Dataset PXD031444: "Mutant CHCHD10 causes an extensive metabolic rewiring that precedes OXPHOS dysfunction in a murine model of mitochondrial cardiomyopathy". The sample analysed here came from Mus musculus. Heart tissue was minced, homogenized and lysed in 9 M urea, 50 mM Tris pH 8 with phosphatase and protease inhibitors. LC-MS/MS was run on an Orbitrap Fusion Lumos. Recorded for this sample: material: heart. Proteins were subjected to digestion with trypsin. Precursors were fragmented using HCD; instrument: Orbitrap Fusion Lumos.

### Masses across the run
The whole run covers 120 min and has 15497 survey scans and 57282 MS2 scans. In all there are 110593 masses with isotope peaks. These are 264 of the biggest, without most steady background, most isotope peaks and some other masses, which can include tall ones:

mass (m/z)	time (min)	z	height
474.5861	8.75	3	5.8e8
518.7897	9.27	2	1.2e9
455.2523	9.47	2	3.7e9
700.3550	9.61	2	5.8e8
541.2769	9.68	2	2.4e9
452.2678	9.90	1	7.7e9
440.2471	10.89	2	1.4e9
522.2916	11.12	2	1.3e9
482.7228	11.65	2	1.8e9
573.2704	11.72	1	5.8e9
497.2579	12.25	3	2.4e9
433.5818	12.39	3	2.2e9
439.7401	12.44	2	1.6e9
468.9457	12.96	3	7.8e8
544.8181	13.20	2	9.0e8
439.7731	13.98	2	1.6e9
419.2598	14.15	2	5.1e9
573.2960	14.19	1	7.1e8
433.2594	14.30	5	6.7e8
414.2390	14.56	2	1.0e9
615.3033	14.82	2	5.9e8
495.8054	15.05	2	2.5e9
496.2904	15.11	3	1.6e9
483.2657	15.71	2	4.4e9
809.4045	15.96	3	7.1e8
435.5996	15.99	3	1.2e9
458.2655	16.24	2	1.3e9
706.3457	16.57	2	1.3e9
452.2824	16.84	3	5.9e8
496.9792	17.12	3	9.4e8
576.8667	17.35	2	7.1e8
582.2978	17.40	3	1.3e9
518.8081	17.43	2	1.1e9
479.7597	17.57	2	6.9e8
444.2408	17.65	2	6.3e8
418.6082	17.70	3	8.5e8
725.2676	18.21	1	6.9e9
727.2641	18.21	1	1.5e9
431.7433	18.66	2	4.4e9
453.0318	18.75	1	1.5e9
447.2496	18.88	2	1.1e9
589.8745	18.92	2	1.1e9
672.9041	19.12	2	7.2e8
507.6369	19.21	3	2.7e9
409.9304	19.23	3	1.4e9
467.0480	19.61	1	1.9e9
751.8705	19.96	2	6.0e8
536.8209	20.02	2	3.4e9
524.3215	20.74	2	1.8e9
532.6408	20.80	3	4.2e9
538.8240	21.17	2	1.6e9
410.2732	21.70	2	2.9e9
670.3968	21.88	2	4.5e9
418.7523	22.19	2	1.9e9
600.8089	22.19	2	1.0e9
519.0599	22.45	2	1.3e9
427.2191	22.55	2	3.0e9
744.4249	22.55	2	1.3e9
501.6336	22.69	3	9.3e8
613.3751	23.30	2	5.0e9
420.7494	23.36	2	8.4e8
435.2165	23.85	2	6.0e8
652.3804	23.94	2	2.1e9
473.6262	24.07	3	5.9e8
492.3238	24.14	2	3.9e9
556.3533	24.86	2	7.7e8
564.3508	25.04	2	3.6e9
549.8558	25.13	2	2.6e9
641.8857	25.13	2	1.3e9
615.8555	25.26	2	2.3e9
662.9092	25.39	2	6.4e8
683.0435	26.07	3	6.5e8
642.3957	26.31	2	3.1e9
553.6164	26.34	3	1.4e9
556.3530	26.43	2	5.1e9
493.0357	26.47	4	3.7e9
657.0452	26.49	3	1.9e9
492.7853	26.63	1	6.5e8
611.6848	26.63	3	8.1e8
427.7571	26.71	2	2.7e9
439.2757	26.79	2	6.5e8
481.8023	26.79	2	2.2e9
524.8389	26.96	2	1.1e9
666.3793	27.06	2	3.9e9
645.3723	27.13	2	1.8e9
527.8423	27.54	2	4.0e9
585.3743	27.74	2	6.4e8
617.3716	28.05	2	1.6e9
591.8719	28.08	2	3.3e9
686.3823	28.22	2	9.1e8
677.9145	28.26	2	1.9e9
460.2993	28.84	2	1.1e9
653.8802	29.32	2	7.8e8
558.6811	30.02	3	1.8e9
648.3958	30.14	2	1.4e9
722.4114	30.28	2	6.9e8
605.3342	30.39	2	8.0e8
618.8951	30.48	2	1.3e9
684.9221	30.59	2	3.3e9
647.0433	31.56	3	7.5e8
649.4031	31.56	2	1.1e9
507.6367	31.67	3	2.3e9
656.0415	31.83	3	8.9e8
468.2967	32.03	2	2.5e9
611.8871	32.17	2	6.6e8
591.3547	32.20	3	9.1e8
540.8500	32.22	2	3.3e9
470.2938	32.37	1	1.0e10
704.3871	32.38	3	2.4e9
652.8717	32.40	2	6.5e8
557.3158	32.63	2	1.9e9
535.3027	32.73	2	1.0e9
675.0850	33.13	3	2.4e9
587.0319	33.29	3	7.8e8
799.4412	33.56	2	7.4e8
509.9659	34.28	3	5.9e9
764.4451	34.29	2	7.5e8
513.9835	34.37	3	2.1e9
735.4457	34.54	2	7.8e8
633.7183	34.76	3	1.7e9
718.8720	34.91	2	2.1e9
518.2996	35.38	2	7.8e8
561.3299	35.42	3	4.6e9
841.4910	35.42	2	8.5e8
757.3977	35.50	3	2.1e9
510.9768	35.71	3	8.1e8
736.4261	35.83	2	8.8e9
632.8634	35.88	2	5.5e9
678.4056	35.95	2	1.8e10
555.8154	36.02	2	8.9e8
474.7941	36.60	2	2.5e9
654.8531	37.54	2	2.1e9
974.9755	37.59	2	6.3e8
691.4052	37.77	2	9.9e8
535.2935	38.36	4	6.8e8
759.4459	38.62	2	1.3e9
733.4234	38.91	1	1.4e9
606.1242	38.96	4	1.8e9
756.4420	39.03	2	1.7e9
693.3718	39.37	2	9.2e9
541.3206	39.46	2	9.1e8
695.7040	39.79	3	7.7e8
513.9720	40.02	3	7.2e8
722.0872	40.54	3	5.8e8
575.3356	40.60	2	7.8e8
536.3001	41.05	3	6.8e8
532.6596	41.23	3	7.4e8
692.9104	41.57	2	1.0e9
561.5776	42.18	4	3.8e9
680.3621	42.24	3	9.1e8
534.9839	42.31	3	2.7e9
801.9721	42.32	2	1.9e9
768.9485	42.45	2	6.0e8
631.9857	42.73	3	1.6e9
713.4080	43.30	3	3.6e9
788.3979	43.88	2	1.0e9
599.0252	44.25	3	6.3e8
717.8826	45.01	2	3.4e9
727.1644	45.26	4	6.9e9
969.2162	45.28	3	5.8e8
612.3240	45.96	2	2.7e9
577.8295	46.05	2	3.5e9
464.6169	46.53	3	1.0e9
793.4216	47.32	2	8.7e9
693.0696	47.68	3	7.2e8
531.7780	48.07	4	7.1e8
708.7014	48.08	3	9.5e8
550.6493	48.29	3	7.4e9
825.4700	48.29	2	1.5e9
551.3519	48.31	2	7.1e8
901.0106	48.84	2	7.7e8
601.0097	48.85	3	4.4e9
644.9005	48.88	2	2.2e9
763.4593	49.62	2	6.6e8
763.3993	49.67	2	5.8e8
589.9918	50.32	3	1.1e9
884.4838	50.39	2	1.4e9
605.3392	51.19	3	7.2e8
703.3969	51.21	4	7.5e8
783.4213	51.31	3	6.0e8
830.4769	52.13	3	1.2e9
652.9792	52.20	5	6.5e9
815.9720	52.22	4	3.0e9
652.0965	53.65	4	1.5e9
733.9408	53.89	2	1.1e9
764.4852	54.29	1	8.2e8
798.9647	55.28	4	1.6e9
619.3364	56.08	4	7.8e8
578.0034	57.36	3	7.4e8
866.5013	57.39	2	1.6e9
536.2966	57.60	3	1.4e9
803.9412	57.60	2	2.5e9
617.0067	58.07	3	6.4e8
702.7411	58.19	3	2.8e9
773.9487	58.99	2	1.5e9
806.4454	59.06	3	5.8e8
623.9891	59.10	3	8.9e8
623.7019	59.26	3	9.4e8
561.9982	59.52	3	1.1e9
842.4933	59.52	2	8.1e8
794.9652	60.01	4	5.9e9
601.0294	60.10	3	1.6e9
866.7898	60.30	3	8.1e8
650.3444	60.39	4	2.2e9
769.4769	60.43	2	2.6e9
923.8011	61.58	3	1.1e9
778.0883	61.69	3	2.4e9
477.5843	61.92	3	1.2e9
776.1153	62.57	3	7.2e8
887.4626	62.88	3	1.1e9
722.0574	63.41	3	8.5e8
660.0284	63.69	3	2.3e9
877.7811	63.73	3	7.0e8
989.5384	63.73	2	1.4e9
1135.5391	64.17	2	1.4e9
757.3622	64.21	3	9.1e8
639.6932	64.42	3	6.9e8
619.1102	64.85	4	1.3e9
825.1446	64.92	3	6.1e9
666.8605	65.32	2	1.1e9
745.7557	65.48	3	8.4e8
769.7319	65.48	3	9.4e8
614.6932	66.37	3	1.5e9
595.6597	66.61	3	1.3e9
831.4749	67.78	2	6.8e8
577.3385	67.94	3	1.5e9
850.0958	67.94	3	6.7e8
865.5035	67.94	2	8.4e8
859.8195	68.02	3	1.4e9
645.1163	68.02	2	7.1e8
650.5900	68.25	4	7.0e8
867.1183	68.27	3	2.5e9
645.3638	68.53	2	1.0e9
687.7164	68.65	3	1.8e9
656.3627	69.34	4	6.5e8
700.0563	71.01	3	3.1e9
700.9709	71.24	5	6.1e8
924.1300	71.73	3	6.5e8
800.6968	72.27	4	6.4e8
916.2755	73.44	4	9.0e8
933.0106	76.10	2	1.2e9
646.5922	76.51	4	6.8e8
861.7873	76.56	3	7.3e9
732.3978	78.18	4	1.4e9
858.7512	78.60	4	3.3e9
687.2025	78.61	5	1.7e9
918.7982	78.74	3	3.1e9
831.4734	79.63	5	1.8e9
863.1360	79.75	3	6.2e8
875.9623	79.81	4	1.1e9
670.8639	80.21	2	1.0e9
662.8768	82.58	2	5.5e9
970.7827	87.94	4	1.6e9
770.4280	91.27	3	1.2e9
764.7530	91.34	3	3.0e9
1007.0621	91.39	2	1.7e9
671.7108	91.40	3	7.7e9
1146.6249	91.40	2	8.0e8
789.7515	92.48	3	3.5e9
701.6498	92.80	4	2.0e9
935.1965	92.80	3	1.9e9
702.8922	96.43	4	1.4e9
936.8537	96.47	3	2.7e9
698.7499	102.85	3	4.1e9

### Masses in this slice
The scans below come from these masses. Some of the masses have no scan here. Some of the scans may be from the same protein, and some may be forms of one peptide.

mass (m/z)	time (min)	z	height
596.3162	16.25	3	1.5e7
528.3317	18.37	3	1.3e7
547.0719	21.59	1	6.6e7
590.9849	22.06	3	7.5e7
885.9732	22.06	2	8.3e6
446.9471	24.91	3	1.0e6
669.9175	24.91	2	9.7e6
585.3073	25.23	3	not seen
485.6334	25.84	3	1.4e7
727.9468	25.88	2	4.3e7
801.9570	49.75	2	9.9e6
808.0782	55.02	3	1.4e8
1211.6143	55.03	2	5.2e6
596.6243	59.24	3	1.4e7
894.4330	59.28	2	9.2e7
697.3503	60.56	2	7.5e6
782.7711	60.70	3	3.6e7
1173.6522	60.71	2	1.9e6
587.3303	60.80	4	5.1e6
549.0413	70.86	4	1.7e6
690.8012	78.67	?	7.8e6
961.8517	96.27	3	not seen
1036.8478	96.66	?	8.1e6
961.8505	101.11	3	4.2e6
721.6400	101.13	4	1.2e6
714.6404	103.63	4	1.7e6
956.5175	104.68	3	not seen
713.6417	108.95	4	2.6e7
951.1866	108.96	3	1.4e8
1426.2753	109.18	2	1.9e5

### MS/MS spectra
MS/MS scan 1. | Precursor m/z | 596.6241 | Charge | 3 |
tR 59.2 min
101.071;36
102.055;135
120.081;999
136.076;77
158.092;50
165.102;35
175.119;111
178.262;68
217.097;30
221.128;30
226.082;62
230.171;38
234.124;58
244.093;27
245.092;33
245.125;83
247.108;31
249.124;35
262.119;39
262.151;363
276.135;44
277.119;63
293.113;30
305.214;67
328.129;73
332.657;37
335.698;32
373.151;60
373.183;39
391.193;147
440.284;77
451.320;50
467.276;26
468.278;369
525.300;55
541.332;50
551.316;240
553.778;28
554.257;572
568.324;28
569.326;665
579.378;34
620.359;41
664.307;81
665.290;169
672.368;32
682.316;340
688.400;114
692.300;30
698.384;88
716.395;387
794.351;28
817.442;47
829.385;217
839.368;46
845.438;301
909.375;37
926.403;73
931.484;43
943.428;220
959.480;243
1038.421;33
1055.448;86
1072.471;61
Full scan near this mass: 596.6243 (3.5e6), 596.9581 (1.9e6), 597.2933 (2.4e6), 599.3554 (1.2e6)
Assigned peaks:
y1: 175.119
y2: 262.151
y3: 391.193
y4: 554.257
y5: 682.316
y6: 829.385
y7: 943.428
y8: 1072.471
b1: 468.278
b2: 569.326
b3: 716.395
b4: 845.438
b5: 959.480
y1-NH3: 158.092
y2-NH3: 245.125
y3-H2O: 373.183
y5-H2O: 664.307
y5-NH3: 665.290
y5-H2O++: 332.657
y7-NH3: 926.403
y8-NH3: 1055.448
b2-H2O: 551.316
b3-H2O: 698.384
a1: 440.284
a2: 541.332
a3: 688.400
a4: 817.442
a5: 931.484
TF-CO internal: 221.128
EN-H2O internal: 226.082
NF-CO internal: 234.124
EN internal: 244.093
TF internal: 249.124
NF internal: 262.119
FQ internal: 276.135
FE internal: 277.119
YE internal: 293.113
Q immonium: 101.071
E immonium: 102.055
F immonium: 120.081
Y immonium: 136.076
tag ion: 305.214
Proposed peptides:
- [TMTpro]-YTFENFQYESR	very strong, 99%

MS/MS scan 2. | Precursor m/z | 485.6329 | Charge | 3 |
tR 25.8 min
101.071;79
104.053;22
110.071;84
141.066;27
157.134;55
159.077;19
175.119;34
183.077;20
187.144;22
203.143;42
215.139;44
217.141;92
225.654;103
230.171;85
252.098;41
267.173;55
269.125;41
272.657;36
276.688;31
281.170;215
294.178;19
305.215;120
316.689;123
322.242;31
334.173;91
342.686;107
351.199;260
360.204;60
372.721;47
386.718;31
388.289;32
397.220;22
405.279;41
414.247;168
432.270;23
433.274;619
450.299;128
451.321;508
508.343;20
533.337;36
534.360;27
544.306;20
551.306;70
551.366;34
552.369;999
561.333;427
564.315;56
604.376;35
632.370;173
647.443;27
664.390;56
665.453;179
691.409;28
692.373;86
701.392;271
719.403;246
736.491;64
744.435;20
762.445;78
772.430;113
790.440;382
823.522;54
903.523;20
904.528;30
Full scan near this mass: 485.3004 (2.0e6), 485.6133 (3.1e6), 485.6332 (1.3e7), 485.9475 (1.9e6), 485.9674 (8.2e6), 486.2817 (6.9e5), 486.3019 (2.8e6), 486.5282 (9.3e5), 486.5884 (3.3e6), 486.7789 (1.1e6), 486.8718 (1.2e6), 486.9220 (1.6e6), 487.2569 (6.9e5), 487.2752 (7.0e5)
Assigned peaks:
y1: 451.321
y2: 552.369
y2++: 276.688
y3: 665.453
y4: 736.491
y5: 823.522
b1: 433.274
b2: 561.333
b3: 632.370
b4: 719.403
b5: 790.440
b6: 903.523
y2-H2O: 534.360
y3-H2O: 647.443
b2-NH3: 544.306
b4-H2O: 701.392
b5-H2O: 772.430
a1: 405.279
a2: 533.337
a3: 604.376
a4: 691.409
a5: 762.445
AS-H2O internal: 141.066
AS internal: 159.077
IT-CO internal: 187.144
IT internal: 215.139
Q immonium: 101.071
tag ion: 305.215
Proposed peptides:
- [TMTpro]-QQASAITK[TMTpro]	very strong, 99%

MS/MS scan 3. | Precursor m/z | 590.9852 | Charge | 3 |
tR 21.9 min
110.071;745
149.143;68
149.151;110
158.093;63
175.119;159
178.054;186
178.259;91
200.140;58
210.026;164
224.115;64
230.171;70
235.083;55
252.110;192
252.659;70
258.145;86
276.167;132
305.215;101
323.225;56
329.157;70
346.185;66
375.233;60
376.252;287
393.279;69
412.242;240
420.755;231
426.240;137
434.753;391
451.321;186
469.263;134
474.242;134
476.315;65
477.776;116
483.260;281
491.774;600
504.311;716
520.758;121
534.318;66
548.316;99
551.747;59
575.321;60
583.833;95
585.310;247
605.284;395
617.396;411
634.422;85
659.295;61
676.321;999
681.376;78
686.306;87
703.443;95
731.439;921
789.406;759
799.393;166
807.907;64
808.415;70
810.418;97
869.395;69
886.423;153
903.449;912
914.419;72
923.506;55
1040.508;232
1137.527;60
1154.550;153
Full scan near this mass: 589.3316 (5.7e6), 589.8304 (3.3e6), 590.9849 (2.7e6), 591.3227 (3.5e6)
Assigned peaks:
y1: 175.119
y3: 346.185
y4: 474.242
y5: 605.284
y6: 676.321
y7: 789.406
y8: 903.449
y9: 1040.508
y9++: 520.758
y10: 1154.550
b1: 376.252
b2: 504.311
b3: 617.396
b4: 731.439
b5++: 434.753
b6++: 491.774
b7++: 548.316
b8++: 583.833
y1-NH3: 158.093
y3-NH3: 329.157
y6-NH3: 659.295
y8-NH3: 886.423
y10-NH3: 1137.527
b5-NH3++: 426.240
b6-NH3++: 483.260
b8-NH3++: 575.321
a2: 476.315
a4: 703.443
p-NH3+++: 585.310
NH-CO internal: 224.115
NH internal: 252.110
H immonium: 110.071
tag ion: 305.215
Proposed peptides:
- [TMTpro]-AQINHNIAMQNGR	very strong, 99%

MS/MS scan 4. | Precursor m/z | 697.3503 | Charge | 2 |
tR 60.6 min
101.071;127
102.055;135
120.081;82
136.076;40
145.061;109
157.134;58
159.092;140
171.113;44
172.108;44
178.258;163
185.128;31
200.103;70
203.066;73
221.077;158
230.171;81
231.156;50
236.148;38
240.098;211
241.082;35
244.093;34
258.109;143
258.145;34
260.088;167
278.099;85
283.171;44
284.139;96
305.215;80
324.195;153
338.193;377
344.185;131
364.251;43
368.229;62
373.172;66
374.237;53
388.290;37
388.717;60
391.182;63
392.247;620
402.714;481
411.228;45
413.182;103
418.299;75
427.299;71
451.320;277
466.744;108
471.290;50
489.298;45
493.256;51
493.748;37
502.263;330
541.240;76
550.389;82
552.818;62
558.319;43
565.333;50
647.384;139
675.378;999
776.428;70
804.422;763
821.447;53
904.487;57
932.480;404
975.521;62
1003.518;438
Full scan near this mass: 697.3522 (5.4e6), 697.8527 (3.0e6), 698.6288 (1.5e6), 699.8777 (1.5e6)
Assigned peaks:
y2: 221.077
y3: 278.099
y4: 391.182
b1: 392.247
b2: 489.298
b3: 675.378
b4: 804.422
b5: 932.480
b6: 1003.518
y2-H2O: 203.066
y3-H2O: 260.088
y4-H2O: 373.172
b2-H2O: 471.290
a1: 364.251
a3: 647.384
a4: 776.428
a5: 904.487
a6: 975.521
GS internal: 145.061
AI-CO internal: 157.134
IG internal: 171.113
QA-CO internal: 172.108
AI internal: 185.128
QA internal: 200.103
EQ-H2O internal: 240.098
EQ internal: 258.109
IGS internal: 258.145
PW internal: 284.139
PWE internal: 413.182
PWEQ internal: 541.240
Q immonium: 101.071
E immonium: 102.055
W immonium: 159.092
tag ion: 305.215
Proposed peptides:
- [TMTpro]-SPWEQAIGSD	very strong, 99%

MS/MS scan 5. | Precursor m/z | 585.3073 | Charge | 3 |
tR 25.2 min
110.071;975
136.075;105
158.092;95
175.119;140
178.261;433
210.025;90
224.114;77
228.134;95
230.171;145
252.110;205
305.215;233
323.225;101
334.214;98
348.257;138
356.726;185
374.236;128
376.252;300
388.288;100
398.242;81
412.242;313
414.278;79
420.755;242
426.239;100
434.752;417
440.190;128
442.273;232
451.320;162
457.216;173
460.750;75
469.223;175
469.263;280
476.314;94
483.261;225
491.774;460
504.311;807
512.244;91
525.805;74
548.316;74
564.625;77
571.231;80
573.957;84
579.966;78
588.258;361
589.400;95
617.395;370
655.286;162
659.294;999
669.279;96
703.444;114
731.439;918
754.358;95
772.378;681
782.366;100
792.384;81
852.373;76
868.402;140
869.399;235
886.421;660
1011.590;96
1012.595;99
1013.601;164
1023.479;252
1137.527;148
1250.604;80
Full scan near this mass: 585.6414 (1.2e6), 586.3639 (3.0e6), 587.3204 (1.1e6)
Assigned peaks:
y1: 175.119
y4: 457.216
y5: 588.258
y6: 659.294
y7: 772.378
y8: 886.421
y9: 1023.479
y9++: 512.244
y10: 1137.527
y11: 1250.604
b1: 376.252
b2: 504.311
b3: 617.395
b4: 731.439
b5++: 434.752
b6++: 491.774
b7++: 548.316
y1-NH3: 158.092
y4-NH3: 440.190
y5-NH3: 571.231
y8-NH3: 869.399
b5-NH3++: 426.239
b6-NH3++: 483.261
a1: 348.257
a2: 476.314
a3: 589.400
a4: 703.444
NH-CO internal: 224.114
IN internal: 228.134
NH internal: 252.110
H immonium: 110.071
tag ion: 305.215
Proposed peptides:
- [TMTpro]-AQINHNIAMQN[Ammonia-loss]GR	weak, 45%
- [TMTpro]-AQINHNIAMQ[Ammonia-loss]NGR	very weak, 30%
The peaks do not settle the modification site.

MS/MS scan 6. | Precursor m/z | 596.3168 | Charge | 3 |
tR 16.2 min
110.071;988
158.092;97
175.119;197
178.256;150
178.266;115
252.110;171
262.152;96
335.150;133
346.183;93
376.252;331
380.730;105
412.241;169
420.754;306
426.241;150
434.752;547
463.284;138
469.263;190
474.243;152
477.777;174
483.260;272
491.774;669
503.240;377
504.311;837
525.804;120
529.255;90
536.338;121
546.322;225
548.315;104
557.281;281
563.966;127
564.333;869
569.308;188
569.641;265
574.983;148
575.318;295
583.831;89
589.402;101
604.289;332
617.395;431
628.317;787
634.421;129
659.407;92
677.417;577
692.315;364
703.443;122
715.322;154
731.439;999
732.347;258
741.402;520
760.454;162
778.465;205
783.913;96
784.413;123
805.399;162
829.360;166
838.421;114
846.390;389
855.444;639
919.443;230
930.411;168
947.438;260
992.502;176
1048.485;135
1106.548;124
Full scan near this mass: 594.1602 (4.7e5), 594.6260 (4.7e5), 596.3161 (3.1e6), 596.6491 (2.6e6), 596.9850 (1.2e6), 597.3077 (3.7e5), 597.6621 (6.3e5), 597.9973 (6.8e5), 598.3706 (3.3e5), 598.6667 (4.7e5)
Against scan 3, the neutral mass is about 15.99 Da heavier. Shared peaks include that scan's b4, b5++, b6++, b7++, b8++, y1, y3 and y4. Moved by the same mass: scan 3's y6 to 692.315, y7 to 805.399, y8 to 919.443.
Assigned peaks:
y1: 175.119
y3: 346.183
y4: 474.243
y6: 692.315
y7: 805.399
y8: 919.443
b1: 376.252
b2: 504.311
b3: 617.395
b4: 731.439
b5++: 434.752
b6++: 491.774
b7++: 548.315
b8++: 583.831
y1-NH3: 158.092
y5-CH4SO: 557.281
y6-CH4SO: 628.317
y7-CH4SO: 741.402
y8-CH4SO: 855.444
y9-CH4SO: 992.502
y10-CH4SO: 1106.548
b5-NH3++: 426.241
b6-NH3++: 483.260
b8-NH3++: 575.318
a3: 589.402
a4: 703.443
p-CH4SO+++: 574.983
NH internal: 252.110
H immonium: 110.071
Proposed peptides:
- [TMTpro]-AQINHNIAM[Oxidation]QNGR	very strong, 99%

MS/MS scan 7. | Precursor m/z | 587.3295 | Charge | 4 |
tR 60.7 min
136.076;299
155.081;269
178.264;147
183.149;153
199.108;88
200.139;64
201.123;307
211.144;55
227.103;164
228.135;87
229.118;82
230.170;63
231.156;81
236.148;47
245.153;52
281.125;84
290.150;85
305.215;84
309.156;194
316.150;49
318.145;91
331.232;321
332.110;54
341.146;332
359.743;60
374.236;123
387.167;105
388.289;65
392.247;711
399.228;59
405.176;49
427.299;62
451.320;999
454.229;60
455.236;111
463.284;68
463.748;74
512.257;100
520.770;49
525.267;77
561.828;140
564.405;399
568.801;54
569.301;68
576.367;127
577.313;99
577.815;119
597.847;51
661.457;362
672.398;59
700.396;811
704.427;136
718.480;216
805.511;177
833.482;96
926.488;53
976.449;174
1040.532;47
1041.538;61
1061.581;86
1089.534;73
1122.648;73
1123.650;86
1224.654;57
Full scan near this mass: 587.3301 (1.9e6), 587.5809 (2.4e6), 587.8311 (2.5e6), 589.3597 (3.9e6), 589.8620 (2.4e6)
Assigned peaks:
y1: 451.320
y2: 564.405
y3: 661.457
y3++: 331.232
y4: 718.480
y4++: 359.743
y5: 805.511
y8: 1122.648
y8++: 561.828
b1: 392.247
b4: 700.396
b6: 926.488
b7: 1040.532
b9: 1224.654
a4: 672.398
PG internal: 155.081
PL-CO internal: 183.149
PE-CO internal: 199.108
NI-CO internal: 200.139
PL internal: 211.144
PE internal: 227.103
NI internal: 228.135
PPN internal: 309.156
PGY internal: 318.145
NPE internal: 341.146
PGYS internal: 405.176
PENI internal: 454.229
PENIA internal: 525.267
Y immonium: 136.076
tag ion: 305.215
b7 M+1: 1041.538
y8 M+1: 1123.650
Proposed peptides:
- [TMTpro]-SPPNPENIAPGYSGPLK[TMTpro]	very strong, 99%

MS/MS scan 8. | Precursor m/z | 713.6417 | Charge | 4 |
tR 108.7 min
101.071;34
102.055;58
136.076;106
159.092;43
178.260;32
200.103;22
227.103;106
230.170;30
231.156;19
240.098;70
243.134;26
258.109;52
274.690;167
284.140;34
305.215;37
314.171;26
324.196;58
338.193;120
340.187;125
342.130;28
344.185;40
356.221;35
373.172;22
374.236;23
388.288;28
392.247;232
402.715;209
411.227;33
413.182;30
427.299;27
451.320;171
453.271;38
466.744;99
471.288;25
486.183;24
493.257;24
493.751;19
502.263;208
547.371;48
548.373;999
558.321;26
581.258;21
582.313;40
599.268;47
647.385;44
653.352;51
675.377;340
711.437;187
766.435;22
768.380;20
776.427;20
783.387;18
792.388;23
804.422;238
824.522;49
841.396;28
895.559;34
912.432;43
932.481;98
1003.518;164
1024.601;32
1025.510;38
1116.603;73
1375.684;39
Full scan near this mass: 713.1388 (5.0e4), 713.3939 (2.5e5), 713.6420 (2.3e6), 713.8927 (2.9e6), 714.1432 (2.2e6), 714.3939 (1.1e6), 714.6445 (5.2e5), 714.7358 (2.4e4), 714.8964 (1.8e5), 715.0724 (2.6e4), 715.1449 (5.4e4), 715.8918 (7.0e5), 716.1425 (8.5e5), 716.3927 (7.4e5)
Compared with scan 4, the neutral mass is about 1457.85 Da heavier. Recurring here: scan 4's b1, b3, b4, b5 and b6.
Assigned peaks:
y1: 451.320
y2: 548.373
y2++: 274.690
y3: 711.437
y3++: 356.221
y4: 824.522
y5: 895.559
y6: 1024.601
b1: 392.247
b3: 675.377
b4: 804.422
b5: 932.481
b6: 1003.518
b7: 1116.603
b10: 1375.684
b2-H2O: 471.288
a3: 647.385
a4: 776.427
QA internal: 200.103
PE internal: 227.103
EQ-H2O internal: 240.098
EL internal: 243.134
EQ internal: 258.109
PW internal: 284.140
LEA internal: 314.171
PEL internal: 340.187
DPE internal: 342.130
IGSD internal: 373.172
PWE internal: 413.182
PELL internal: 453.271
PELLE internal: 582.313
PELLEA internal: 653.352
Q immonium: 101.071
E immonium: 102.055
Y immonium: 136.076
W immonium: 159.092
tag ion: 305.215
Proposed peptides:
- [TMTpro]-SPWEQAIGSDPELLEALYPK[TMTpro]	very strong, 99%

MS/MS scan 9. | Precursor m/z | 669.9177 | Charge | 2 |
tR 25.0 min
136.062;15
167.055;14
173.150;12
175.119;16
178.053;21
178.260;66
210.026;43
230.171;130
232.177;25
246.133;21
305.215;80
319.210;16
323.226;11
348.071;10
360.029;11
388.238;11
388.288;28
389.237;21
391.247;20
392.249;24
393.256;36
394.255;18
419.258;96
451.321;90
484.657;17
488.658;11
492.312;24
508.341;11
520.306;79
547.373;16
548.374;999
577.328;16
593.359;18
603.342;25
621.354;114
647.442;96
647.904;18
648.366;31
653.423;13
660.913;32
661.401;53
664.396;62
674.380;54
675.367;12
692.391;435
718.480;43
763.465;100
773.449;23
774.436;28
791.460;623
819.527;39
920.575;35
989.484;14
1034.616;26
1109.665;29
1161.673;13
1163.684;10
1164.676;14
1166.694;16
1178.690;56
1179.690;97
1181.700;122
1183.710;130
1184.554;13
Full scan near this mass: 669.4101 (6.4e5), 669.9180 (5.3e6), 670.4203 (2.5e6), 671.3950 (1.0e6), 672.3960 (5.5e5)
Assigned peaks:
y1: 451.321
y2: 548.374
y3: 647.442
y4: 718.480
y5: 819.527
y6: 920.575
b1: 419.258
b2: 520.306
b3: 621.354
b4: 692.391
b5: 791.460
b3-H2O: 603.342
b4-H2O: 674.380
b4-NH3: 675.367
b5-H2O: 773.449
b5-NH3: 774.436
a2: 492.312
a3: 593.359
a4: 664.396
a5: 763.465
p-H2O++: 660.913
p-NH3++: 661.401
tag ion: 305.215
Proposed peptides:
- [TMTpro]-NTTAVPK[TMTpro]	very strong, 99%

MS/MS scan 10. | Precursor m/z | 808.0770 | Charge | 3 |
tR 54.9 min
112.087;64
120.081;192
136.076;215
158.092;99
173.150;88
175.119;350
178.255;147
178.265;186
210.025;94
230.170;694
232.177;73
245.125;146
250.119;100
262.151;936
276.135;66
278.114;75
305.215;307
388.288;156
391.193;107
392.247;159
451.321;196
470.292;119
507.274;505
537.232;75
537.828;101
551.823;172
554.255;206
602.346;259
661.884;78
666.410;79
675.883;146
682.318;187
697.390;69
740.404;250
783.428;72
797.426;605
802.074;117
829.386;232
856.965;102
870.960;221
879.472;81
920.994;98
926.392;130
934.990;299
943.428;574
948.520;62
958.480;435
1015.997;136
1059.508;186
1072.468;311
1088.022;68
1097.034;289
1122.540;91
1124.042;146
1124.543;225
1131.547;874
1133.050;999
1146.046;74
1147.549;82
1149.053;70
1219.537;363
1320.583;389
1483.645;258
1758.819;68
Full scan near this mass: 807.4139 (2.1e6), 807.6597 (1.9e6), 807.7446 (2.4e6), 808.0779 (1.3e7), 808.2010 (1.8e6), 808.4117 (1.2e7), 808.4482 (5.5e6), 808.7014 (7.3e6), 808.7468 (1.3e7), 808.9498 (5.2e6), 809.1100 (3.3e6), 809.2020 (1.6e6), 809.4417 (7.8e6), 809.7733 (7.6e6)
Against scan 1, the neutral mass is about 634.36 Da heavier. The peaks in common include that scan's y1, y2, y3, y4, y5, y6, y7 and y8.
Assigned peaks:
y1: 175.119
y2: 262.151
y3: 391.193
y4: 554.255
y5: 682.318
y6: 829.386
y7: 943.428
y8: 1072.468
y9: 1219.537
y10: 1320.583
y11: 1483.645
y12++: 958.480
y13++: 1015.997
b1: 392.247
b2: 507.274
b3++: 470.292
b4++: 551.823
b5++: 602.346
b6++: 675.883
b7++: 740.404
b8++: 797.426
b9++: 870.960
b10++: 934.990
y1-NH3: 158.092
y2-NH3: 245.125
y4-NH3: 537.232
p-H2O+++: 802.074
FQ internal: 276.135
R-NH3 immonium: 112.087
F immonium: 120.081
Y immonium: 136.076
tag ion: 305.215
Proposed peptides:
- [TMTpro]-SDK[TMTpro]YTFENFQYESR	very strong, 99%

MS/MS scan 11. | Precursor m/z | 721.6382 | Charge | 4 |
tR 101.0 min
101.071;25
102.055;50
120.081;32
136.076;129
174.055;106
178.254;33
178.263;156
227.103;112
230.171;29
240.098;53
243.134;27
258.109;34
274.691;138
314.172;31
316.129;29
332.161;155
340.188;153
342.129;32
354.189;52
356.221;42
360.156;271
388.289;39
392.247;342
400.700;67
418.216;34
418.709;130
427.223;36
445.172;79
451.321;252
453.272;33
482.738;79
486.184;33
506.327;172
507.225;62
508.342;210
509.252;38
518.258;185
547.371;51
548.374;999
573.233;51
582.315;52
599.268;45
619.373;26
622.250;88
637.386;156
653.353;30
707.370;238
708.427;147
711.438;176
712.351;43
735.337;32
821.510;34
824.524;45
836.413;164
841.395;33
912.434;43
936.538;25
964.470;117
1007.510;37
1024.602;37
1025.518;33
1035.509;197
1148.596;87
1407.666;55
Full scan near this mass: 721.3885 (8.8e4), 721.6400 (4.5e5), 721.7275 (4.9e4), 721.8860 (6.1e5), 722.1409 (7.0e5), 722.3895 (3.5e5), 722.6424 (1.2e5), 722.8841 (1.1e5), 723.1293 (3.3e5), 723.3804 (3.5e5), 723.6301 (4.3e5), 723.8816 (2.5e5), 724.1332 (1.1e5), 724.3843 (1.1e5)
Compared with scan 8, the neutral mass is about 31.99 Da heavier. The peaks in common include scan 8's b1, y1, y2, y2++, y3, y3++, y4 and y6. Shifted by that mass: scan 8's b3 to 707.370, b4 to 836.413, b5 to 964.470, b6 to 1035.509, b7 to 1148.596.
Assigned peaks:
y1: 451.321
y2: 548.374
y2++: 274.691
y3: 711.438
y3++: 356.221
y4: 824.524
y6: 1024.602
b1: 392.247
b3: 707.370
b4: 836.413
b5: 964.470
b6: 1035.509
b7: 1148.596
b10: 1407.666
a6: 1007.510
PE internal: 227.103
EQ-H2O internal: 240.098
EL internal: 243.134
EQ internal: 258.109
LEA internal: 314.172
PW[Dioxidation] internal: 316.129
PEL internal: 340.188
DPE internal: 342.129
PW[Dioxidation]E internal: 445.172
PELL internal: 453.272
PW[Dioxidation]EQ internal: 573.233
PELLE internal: 582.315
PELLEA internal: 653.353
Q immonium: 101.071
E immonium: 102.055
Y immonium: 136.076
Proposed peptides:
- [TMTpro]-SPW[Dioxidation]EQAIGSDPELLEALYPK[TMTpro]	strong, 90%

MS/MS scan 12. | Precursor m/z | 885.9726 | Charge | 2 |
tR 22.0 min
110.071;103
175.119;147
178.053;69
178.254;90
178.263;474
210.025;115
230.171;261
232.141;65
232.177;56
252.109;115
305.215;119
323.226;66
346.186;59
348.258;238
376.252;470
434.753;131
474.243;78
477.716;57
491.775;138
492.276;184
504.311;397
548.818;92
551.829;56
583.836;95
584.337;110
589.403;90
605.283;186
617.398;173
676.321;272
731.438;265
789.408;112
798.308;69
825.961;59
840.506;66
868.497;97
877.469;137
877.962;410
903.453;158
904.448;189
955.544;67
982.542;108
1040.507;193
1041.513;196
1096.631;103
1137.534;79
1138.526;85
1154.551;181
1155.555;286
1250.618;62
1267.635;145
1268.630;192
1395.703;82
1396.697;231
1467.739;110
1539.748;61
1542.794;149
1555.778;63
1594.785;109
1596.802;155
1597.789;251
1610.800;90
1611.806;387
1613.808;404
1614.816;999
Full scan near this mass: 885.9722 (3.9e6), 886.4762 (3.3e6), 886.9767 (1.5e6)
The same neutral mass as scan 3, at another charge and at about the same time. Shared peaks include that scan's y3, y4, y5, y6, y7, y8, y9 and y10.
Assigned peaks:
y1: 175.119
y2: 232.141
y3: 346.186
y4: 474.243
y5: 605.283
y6: 676.321
y7: 789.408
y8: 903.453
y9: 1040.507
y10: 1154.551
y11: 1267.635
y12: 1395.703
b1: 376.252
b2: 504.311
b3: 617.398
b4: 731.438
b5: 868.497
b6: 982.542
b6++: 491.775
b8++: 583.836
y10-NH3: 1137.534
y11-NH3: 1250.618
a1: 348.258
a3: 589.403
a5: 840.506
p-NH3++: 877.469
H immonium: 110.071
tag ion: 305.215
b8++ M+1: 584.337
y9 M+1: 1041.513
y11 M+1: 1268.630
Proposed peptides:
- [TMTpro]-AQINHNIAMQNGR	very strong, 99%

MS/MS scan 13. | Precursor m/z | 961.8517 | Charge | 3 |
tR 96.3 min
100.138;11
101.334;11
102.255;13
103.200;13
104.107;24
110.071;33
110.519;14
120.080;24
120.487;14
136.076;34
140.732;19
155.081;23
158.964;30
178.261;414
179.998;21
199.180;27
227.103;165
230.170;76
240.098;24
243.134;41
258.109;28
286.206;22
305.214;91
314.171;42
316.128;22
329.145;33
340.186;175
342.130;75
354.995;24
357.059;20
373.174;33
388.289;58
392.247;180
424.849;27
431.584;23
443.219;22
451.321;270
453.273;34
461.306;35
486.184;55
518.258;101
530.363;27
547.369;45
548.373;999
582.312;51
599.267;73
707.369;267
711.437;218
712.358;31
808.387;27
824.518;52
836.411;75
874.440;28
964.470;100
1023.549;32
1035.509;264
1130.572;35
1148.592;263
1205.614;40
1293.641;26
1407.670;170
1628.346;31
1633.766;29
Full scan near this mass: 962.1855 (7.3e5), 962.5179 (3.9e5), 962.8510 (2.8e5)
The same neutral mass as scan 11, at another charge, but 5 min earlier. The peaks in common include scan 11's b5, b6, b7, b10, y1, y2, y3 and y4.
Assigned peaks:
y1: 451.321
y2: 548.373
y3: 711.437
y4: 824.518
b1: 392.247
b3: 707.369
b4: 836.411
b5: 964.470
b6: 1035.509
b7: 1148.592
b8: 1205.614
b10: 1407.670
b12: 1633.766
y2-H2O: 530.363
b7-H2O: 1130.572
a2: 461.306
PE internal: 227.103
EQ-H2O internal: 240.098
EL internal: 243.134
EQ internal: 258.109
LEA internal: 314.171
PW[Dioxidation] internal: 316.128
EQA internal: 329.145
PEL internal: 340.186
DPE internal: 342.130
IGSD internal: 373.174
PELL internal: 453.273
PELLE internal: 582.312
Y immonium: 136.076
tag ion: 305.214
Proposed peptides:
- [TMTpro]-SPW[Dioxidation]EQAIGSDPELLEALYPK[TMTpro]	strong, 90%

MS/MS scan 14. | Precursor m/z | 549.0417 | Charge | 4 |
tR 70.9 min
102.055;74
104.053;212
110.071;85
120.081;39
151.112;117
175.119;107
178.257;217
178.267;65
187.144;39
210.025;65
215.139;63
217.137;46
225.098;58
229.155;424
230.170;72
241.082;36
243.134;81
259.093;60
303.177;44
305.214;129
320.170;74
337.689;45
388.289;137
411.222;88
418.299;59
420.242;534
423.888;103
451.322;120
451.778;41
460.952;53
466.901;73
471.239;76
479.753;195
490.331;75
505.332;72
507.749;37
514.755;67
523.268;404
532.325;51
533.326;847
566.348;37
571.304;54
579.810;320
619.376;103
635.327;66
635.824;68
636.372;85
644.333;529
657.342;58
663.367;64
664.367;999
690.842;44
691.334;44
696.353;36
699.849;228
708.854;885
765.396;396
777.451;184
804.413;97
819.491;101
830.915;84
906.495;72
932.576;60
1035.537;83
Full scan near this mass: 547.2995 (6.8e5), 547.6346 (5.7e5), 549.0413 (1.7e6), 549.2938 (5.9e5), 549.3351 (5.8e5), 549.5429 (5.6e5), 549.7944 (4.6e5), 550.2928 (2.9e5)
Assigned peaks:
y1: 175.119
y3: 303.177
y6++: 337.689
y7++: 411.222
y8++: 479.753
y8+++: 320.170
y9++: 523.268
y10++: 579.810
y11++: 644.333
y12++: 708.854
y13++: 765.396
y14++: 830.915
b1: 420.242
b2: 533.326
b3: 664.367
b4: 777.451
b5: 906.495
b6: 1035.537
y6-NH3: 657.342
y7-NH3: 804.413
y8-NH3++: 471.239
y9-NH3++: 514.755
y11-H2O++: 635.327
y11-NH3++: 635.824
y12-H2O++: 699.849
a2: 505.332
a3: 636.372
IE-CO internal: 215.139
SH internal: 225.098
EE-H2O internal: 241.082
IE internal: 243.134
EE internal: 259.093
E immonium: 102.055
M immonium: 104.053
H immonium: 110.071
F immonium: 120.081
tag ion: 305.214
Proposed peptides:
- [TMTpro]-DIMIEELSHFSNR[Methyl]GAR	strong, 85%

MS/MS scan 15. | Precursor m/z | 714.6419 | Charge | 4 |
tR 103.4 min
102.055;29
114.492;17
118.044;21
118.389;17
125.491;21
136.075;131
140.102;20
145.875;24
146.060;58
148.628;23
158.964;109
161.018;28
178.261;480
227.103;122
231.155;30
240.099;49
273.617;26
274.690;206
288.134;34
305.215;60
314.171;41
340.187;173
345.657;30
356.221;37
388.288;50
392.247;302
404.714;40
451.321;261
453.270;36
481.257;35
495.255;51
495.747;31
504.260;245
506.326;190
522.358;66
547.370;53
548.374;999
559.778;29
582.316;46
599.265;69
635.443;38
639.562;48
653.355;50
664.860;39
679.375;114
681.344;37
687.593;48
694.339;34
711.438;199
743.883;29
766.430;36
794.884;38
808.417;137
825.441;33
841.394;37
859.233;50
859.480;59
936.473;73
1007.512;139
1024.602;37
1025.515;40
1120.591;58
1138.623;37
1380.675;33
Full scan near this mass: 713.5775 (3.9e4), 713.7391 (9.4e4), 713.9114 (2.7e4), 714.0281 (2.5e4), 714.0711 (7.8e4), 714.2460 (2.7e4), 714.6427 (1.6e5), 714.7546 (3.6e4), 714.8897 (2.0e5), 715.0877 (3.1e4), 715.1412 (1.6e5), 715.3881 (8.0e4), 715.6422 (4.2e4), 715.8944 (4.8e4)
Compared with scan 8, this peptide measures about 4.00 Da heavier. Shared peaks include that scan's b1, y1, y2, y2++, y3, y3++ and y6. Moved by the same mass: that scan's b3 to 679.375, b4 to 808.417, b5 to 936.473, b6 to 1007.512, b7 to 1120.591.
Assigned peaks:
y1: 451.321
y2: 548.374
y2++: 274.690
y3: 711.438
y3++: 356.221
y6: 1024.602
b1: 392.247
b3: 679.375
b4: 808.417
b5: 936.473
b6: 1007.512
b7: 1120.591
PE internal: 227.103
PW[Trp->Kynurenin] internal: 288.134
LEA internal: 314.171
PEL internal: 340.187
PELL internal: 453.270
PELLE internal: 582.316
PELLEA internal: 653.355
E immonium: 102.055
Y immonium: 136.075
tag ion: 305.215
Proposed peptides:
- [TMTpro]-SPW[Trp->Kynurenin]EQAIGSDPELLEALYPK[TMTpro]	strong, 90%

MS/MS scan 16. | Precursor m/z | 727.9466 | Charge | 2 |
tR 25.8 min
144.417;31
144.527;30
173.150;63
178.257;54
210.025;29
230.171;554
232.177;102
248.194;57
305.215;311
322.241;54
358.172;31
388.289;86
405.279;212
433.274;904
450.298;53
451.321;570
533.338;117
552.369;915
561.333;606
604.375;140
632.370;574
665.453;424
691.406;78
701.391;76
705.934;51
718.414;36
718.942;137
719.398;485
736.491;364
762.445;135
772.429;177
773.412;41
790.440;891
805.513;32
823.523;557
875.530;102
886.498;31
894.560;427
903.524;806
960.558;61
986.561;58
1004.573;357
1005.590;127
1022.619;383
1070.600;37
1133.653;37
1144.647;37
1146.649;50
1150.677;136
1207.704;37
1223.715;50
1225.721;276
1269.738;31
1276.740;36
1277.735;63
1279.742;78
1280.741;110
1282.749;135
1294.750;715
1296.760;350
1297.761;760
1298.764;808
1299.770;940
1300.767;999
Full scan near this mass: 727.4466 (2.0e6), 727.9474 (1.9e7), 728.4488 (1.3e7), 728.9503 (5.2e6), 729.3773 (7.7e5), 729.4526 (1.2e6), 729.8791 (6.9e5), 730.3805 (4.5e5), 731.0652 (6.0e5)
Same neutral mass as scan 2, in a different charge state and at about the same time. Recurring here: that scan's b4, b5, b6, y1, y2, y3, y4 and y5.
Assigned peaks:
y1: 451.321
y2: 552.369
y3: 665.453
y4: 736.491
y5: 823.523
y6: 894.560
y7: 1022.619
b1: 433.274
b2: 561.333
b3: 632.370
b4: 719.398
b5: 790.440
b6: 903.524
b7: 1004.573
y5-H2O: 805.513
y7-NH3: 1005.590
b4-H2O: 701.391
b5-H2O: 772.429
b5-NH3: 773.412
b6-NH3: 886.498
b7-H2O: 986.561
a1: 405.279
a2: 533.338
a3: 604.375
a4: 691.406
a5: 762.445
a6: 875.530
p-H2O++: 718.942
QASA internal: 358.172
tag ion: 305.215
Proposed peptides:
- [TMTpro]-QQASAITK[TMTpro]	very strong, 99%

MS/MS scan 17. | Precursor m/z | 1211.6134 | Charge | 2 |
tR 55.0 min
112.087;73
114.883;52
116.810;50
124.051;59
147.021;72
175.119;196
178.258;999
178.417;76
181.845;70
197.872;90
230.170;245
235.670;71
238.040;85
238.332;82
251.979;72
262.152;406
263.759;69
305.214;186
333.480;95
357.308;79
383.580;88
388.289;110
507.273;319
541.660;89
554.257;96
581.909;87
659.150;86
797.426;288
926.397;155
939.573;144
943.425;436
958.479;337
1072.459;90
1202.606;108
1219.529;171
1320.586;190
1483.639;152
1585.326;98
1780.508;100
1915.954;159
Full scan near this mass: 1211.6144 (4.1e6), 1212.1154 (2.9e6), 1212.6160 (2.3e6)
Same neutral mass as scan 10, at another charge and at about the same time. Shared peaks include scan 10's y2, y4, y7, y8, y9, y10, y11 and y12++.
Assigned peaks:
y1: 175.119
y2: 262.152
y4: 554.257
y7: 943.425
y8: 1072.459
y9: 1219.529
y10: 1320.586
y11: 1483.639
y12: 1915.954
y12++: 958.479
b2: 507.273
b3: 939.573
b8++: 797.426
y7-NH3: 926.397
p-H2O++: 1202.606
R-NH3 immonium: 112.087
tag ion: 305.214
Proposed peptides:
- [TMTpro]-SDK[TMTpro]YTFENFQYESR	very strong, 99%

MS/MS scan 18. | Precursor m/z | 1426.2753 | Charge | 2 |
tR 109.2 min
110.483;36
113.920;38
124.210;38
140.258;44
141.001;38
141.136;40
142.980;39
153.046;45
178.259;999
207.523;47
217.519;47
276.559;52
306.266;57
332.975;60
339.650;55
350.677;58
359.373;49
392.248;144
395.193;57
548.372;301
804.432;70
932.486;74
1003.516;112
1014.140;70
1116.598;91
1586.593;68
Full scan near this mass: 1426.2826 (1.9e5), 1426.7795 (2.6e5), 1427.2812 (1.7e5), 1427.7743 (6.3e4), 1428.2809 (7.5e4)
The same neutral mass as scan 8, in a different charge state and at about the same time. Shared peaks include that scan's b1, b4, b5, b6, b7 and y2.
Assigned peaks:
y2: 548.372
b1: 392.248
b4: 804.432
b5: 932.486
b6: 1003.516
b7: 1116.598
Proposed peptides:
- [TMTpro]-SPWEQAIGSDPELLEALYPK[TMTpro]	strong, 90%

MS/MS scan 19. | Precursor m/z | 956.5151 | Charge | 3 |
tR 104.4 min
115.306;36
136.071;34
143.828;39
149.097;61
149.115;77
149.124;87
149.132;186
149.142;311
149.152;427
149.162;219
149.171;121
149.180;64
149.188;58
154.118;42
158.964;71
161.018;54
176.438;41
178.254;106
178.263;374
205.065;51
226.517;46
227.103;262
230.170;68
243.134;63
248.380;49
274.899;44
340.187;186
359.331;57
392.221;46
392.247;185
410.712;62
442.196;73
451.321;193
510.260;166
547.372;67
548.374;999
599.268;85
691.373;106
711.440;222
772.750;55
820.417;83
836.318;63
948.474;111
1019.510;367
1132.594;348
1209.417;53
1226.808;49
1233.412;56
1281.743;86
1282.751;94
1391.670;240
Against scan 8, this peptide measures about 15.99 Da heavier. The peaks in common include that scan's b1, y1, y2 and y3. Shifted by that mass: scan 8's b3 to 691.373, b4 to 820.417, b5 to 948.474, b6 to 1019.510, b7 to 1132.594.
Assigned peaks:
y1: 451.321
y2: 548.374
y3: 711.440
b1: 392.247
b3: 691.373
b4: 820.417
b5: 948.474
b6: 1019.510
b7: 1132.594
b10: 1391.670
PE internal: 227.103
EL internal: 243.134
PEL internal: 340.187
Proposed peptides:
- [TMTpro]-SPW[Oxidation]EQAIGSDPELLEALYPK[TMTpro]	weak, 55%
- [TMTpro]-SP[Oxidation]WEQAIGSDPELLEALYPK[TMTpro]	very weak, 20%
The peaks do not settle the modification site.

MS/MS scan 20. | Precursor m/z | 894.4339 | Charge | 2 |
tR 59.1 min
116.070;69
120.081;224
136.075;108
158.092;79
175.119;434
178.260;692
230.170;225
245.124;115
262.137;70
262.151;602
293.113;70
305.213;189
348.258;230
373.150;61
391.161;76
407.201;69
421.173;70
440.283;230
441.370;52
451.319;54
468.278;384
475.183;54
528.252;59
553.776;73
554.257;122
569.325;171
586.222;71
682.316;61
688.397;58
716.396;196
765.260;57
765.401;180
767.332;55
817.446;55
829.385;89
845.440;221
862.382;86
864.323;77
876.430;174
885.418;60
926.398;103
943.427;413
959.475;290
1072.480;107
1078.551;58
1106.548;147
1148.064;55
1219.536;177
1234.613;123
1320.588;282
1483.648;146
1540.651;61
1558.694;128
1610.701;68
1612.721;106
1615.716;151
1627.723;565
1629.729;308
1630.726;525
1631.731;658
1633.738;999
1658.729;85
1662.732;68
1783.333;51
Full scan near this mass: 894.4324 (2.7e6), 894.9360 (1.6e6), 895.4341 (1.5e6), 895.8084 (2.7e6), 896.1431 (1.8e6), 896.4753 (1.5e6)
Same neutral mass as scan 1, at another charge and at about the same time. The peaks in common include that scan's b5, y1, y2, y4, y5, y6, y7 and y8.
Assigned peaks:
y1: 175.119
y2: 262.151
y4: 554.257
y5: 682.316
y6: 829.385
y7: 943.427
y8: 1072.480
y9: 1219.536
y10: 1320.588
b1: 468.278
b2: 569.325
b3: 716.396
b4: 845.440
b5: 959.475
b6: 1106.548
b7: 1234.613
y1-NH3: 158.092
y2-NH3: 245.124
y7-NH3: 926.398
a1: 440.283
a3: 688.397
a4: 817.446
a6: 1078.551
YE internal: 293.113
FEN-H2O internal: 373.150
FEN internal: 391.161
QYE internal: 421.173
F immonium: 120.081
Y immonium: 136.075
tag ion: 305.213
Proposed peptides:
- [TMTpro]-YTFENFQYESR	very strong, 99%

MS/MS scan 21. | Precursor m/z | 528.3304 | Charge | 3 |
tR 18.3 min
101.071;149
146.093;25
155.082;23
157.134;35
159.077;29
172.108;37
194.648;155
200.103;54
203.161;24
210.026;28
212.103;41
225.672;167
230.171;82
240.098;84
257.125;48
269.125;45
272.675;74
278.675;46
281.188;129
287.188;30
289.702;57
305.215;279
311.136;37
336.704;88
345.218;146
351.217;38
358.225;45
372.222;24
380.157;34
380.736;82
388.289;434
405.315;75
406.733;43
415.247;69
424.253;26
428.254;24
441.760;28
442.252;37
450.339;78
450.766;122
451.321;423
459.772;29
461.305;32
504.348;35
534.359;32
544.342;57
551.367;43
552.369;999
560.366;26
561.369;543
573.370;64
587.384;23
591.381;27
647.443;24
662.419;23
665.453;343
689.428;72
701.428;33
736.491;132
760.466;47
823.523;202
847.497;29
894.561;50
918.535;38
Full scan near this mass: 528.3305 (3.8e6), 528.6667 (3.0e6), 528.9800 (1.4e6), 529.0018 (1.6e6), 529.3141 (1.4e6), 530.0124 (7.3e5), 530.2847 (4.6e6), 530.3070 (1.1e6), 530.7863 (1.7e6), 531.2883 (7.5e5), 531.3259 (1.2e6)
Compared with scan 16, this peptide measures about 128.09 Da heavier. Recurring here: scan 16's y1, y2, y3, y4, y5 and y6. Moved by the same mass: that scan's b1 to 561.369 (b2 here), b2 to 689.428 (b3 here), b3 to 760.466 (b4 here), b4 to 847.497 (b5 here), b5 to 918.535 (b6 here).
Assigned peaks:
y1: 451.321
y2: 552.369
y3: 665.453
y4: 736.491
y5: 823.523
y6: 894.561
b2: 561.369
b2++: 281.188
b3: 689.428
b3++: 345.218
b4: 760.466
b4++: 380.736
b5: 847.497
b5++: 424.253
b6: 918.535
b6++: 459.772
y2-H2O: 534.359
y3-H2O: 647.443
b2-NH3: 544.342
b2-NH3++: 272.675
b3-NH3++: 336.704
b4-NH3++: 372.222
b5-H2O++: 415.247
b6-H2O++: 450.766
a1: 405.315
AS internal: 159.077
QA-CO internal: 172.108
QA internal: 200.103
QQ internal: 257.125
Q immonium: 101.071
tag ion: 305.215
Proposed peptides:
- K[TMTpro]QQASAITK[TMTpro]	moderate, 80%
- [TMTpro]-KQQASAITK[TMTpro]	very weak, 15%
The peaks do not settle the modification site.

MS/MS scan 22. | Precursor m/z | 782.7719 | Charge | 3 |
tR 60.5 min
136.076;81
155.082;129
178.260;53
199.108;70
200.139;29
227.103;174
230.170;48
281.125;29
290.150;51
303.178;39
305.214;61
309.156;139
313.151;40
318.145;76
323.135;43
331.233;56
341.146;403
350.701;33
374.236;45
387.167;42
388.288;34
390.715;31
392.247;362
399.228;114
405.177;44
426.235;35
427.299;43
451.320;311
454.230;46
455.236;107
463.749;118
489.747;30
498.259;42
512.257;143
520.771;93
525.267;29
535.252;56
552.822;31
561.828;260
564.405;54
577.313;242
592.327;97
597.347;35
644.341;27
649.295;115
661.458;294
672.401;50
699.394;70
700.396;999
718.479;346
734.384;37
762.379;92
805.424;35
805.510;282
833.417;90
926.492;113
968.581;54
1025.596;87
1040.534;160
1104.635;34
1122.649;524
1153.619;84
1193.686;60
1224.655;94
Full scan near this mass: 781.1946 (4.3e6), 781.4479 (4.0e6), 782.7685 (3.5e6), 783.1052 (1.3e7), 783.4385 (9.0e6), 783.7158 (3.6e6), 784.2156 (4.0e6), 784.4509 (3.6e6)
Same neutral mass as scan 7, at another charge and at about the same time. The peaks in common include that scan's y1, y2, y3, y3++, y4, y5, y8 and y8++.
Assigned peaks:
y1: 451.320
y2: 564.405
y3: 661.458
y3++: 331.233
y4: 718.479
y5: 805.510
y6: 968.581
y7: 1025.596
y8: 1122.649
y8++: 561.828
y9: 1193.686
y9++: 597.347
b1: 392.247
b4: 700.396
b6: 926.492
b7: 1040.534
b8: 1153.619
b9: 1224.655
y8-H2O: 1104.635
y8-H2O++: 552.822
a4: 672.401
PG internal: 155.082
PE-CO internal: 199.108
PE internal: 227.103
PPN internal: 309.156
PGY internal: 318.145
NPE-H2O internal: 323.135
NPE internal: 341.146
PGYS internal: 405.177
PENI internal: 454.230
PENIA internal: 525.267
PPNPE internal: 535.252
PPNPEN internal: 649.295
Y immonium: 136.076
tag ion: 305.214
Proposed peptides:
- [TMTpro]-SPPNPENIAPGYSGPLK[TMTpro]	very strong, 99%

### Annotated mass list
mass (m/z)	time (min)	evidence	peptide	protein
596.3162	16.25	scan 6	[TMTpro]-AQINHNIAM[Oxidation]QNGR	Myoz2
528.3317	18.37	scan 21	K[TMTpro]QQASAITK[TMTpro] (site uncertain)	Myoz2
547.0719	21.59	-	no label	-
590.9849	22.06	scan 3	[TMTpro]-AQINHNIAMQNGR	Myoz2
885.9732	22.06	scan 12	[TMTpro]-AQINHNIAMQNGR	Myoz2
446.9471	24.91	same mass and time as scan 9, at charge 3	[TMTpro]-NTTAVPK[TMTpro]	Myoz2
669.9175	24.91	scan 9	[TMTpro]-NTTAVPK[TMTpro]	Myoz2
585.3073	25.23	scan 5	[TMTpro]-AQINHNIAMQN[Ammonia-loss]GR (only a guess)	Myoz2, if the peptide is right
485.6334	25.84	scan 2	[TMTpro]-QQASAITK[TMTpro]	Myoz2
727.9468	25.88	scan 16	[TMTpro]-QQASAITK[TMTpro]	Myoz2
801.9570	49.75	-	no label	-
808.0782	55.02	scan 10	[TMTpro]-SDK[TMTpro]YTFENFQYESR	Myoz2
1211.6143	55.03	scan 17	[TMTpro]-SDK[TMTpro]YTFENFQYESR	Myoz2
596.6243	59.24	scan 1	[TMTpro]-YTFENFQYESR	Myoz2
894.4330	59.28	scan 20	[TMTpro]-YTFENFQYESR	Myoz2
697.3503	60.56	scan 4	[TMTpro]-SPWEQAIGSD	Myoz2
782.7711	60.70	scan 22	[TMTpro]-SPPNPENIAPGYSGPLK[TMTpro]	Myoz2
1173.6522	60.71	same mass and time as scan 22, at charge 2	[TMTpro]-SPPNPENIAPGYSGPLK[TMTpro]	Myoz2
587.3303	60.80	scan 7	[TMTpro]-SPPNPENIAPGYSGPLK[TMTpro]	Myoz2
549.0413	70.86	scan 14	[TMTpro]-DIMIEELSHFSNR[Methyl]GAR	Myoz2
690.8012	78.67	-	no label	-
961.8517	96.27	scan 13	[TMTpro]-SPW[Dioxidation]EQAIGSDPELLEALYPK[TMTpro]	Myoz2
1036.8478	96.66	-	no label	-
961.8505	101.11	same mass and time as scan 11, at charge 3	[TMTpro]-SPW[Dioxidation]EQAIGSDPELLEALYPK[TMTpro]	Myoz2
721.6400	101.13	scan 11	[TMTpro]-SPW[Dioxidation]EQAIGSDPELLEALYPK[TMTpro]	Myoz2
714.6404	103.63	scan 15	[TMTpro]-SPW[Trp->Kynurenin]EQAIGSDPELLEALYPK[TMTpro]	Myoz2
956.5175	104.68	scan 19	[TMTpro]-SPW[Oxidation]EQAIGSDPELLEALYPK[TMTpro] (uncertain)	Myoz2, if the peptide is right
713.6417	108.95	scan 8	[TMTpro]-SPWEQAIGSDPELLEALYPK[TMTpro]	Myoz2
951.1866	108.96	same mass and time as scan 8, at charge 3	[TMTpro]-SPWEQAIGSDPELLEALYPK[TMTpro]	Myoz2
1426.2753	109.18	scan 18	[TMTpro]-SPWEQAIGSDPELLEALYPK[TMTpro]	Myoz2

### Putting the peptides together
- Scans 1, 2, 3, 4, 6, 7, 8, 9, 10, 11, 12, 13, 14, 15, 16, 17, 18, 20, 21 and 22: 10 peptides of Myozenin-2 (Myoz2, Q9JJW5). These scans cover residues 12-20, 41-56, 65-91, 116-132, 140-146 and 150-169 of its 264 residues. Scans 5 and 19 may belong here too.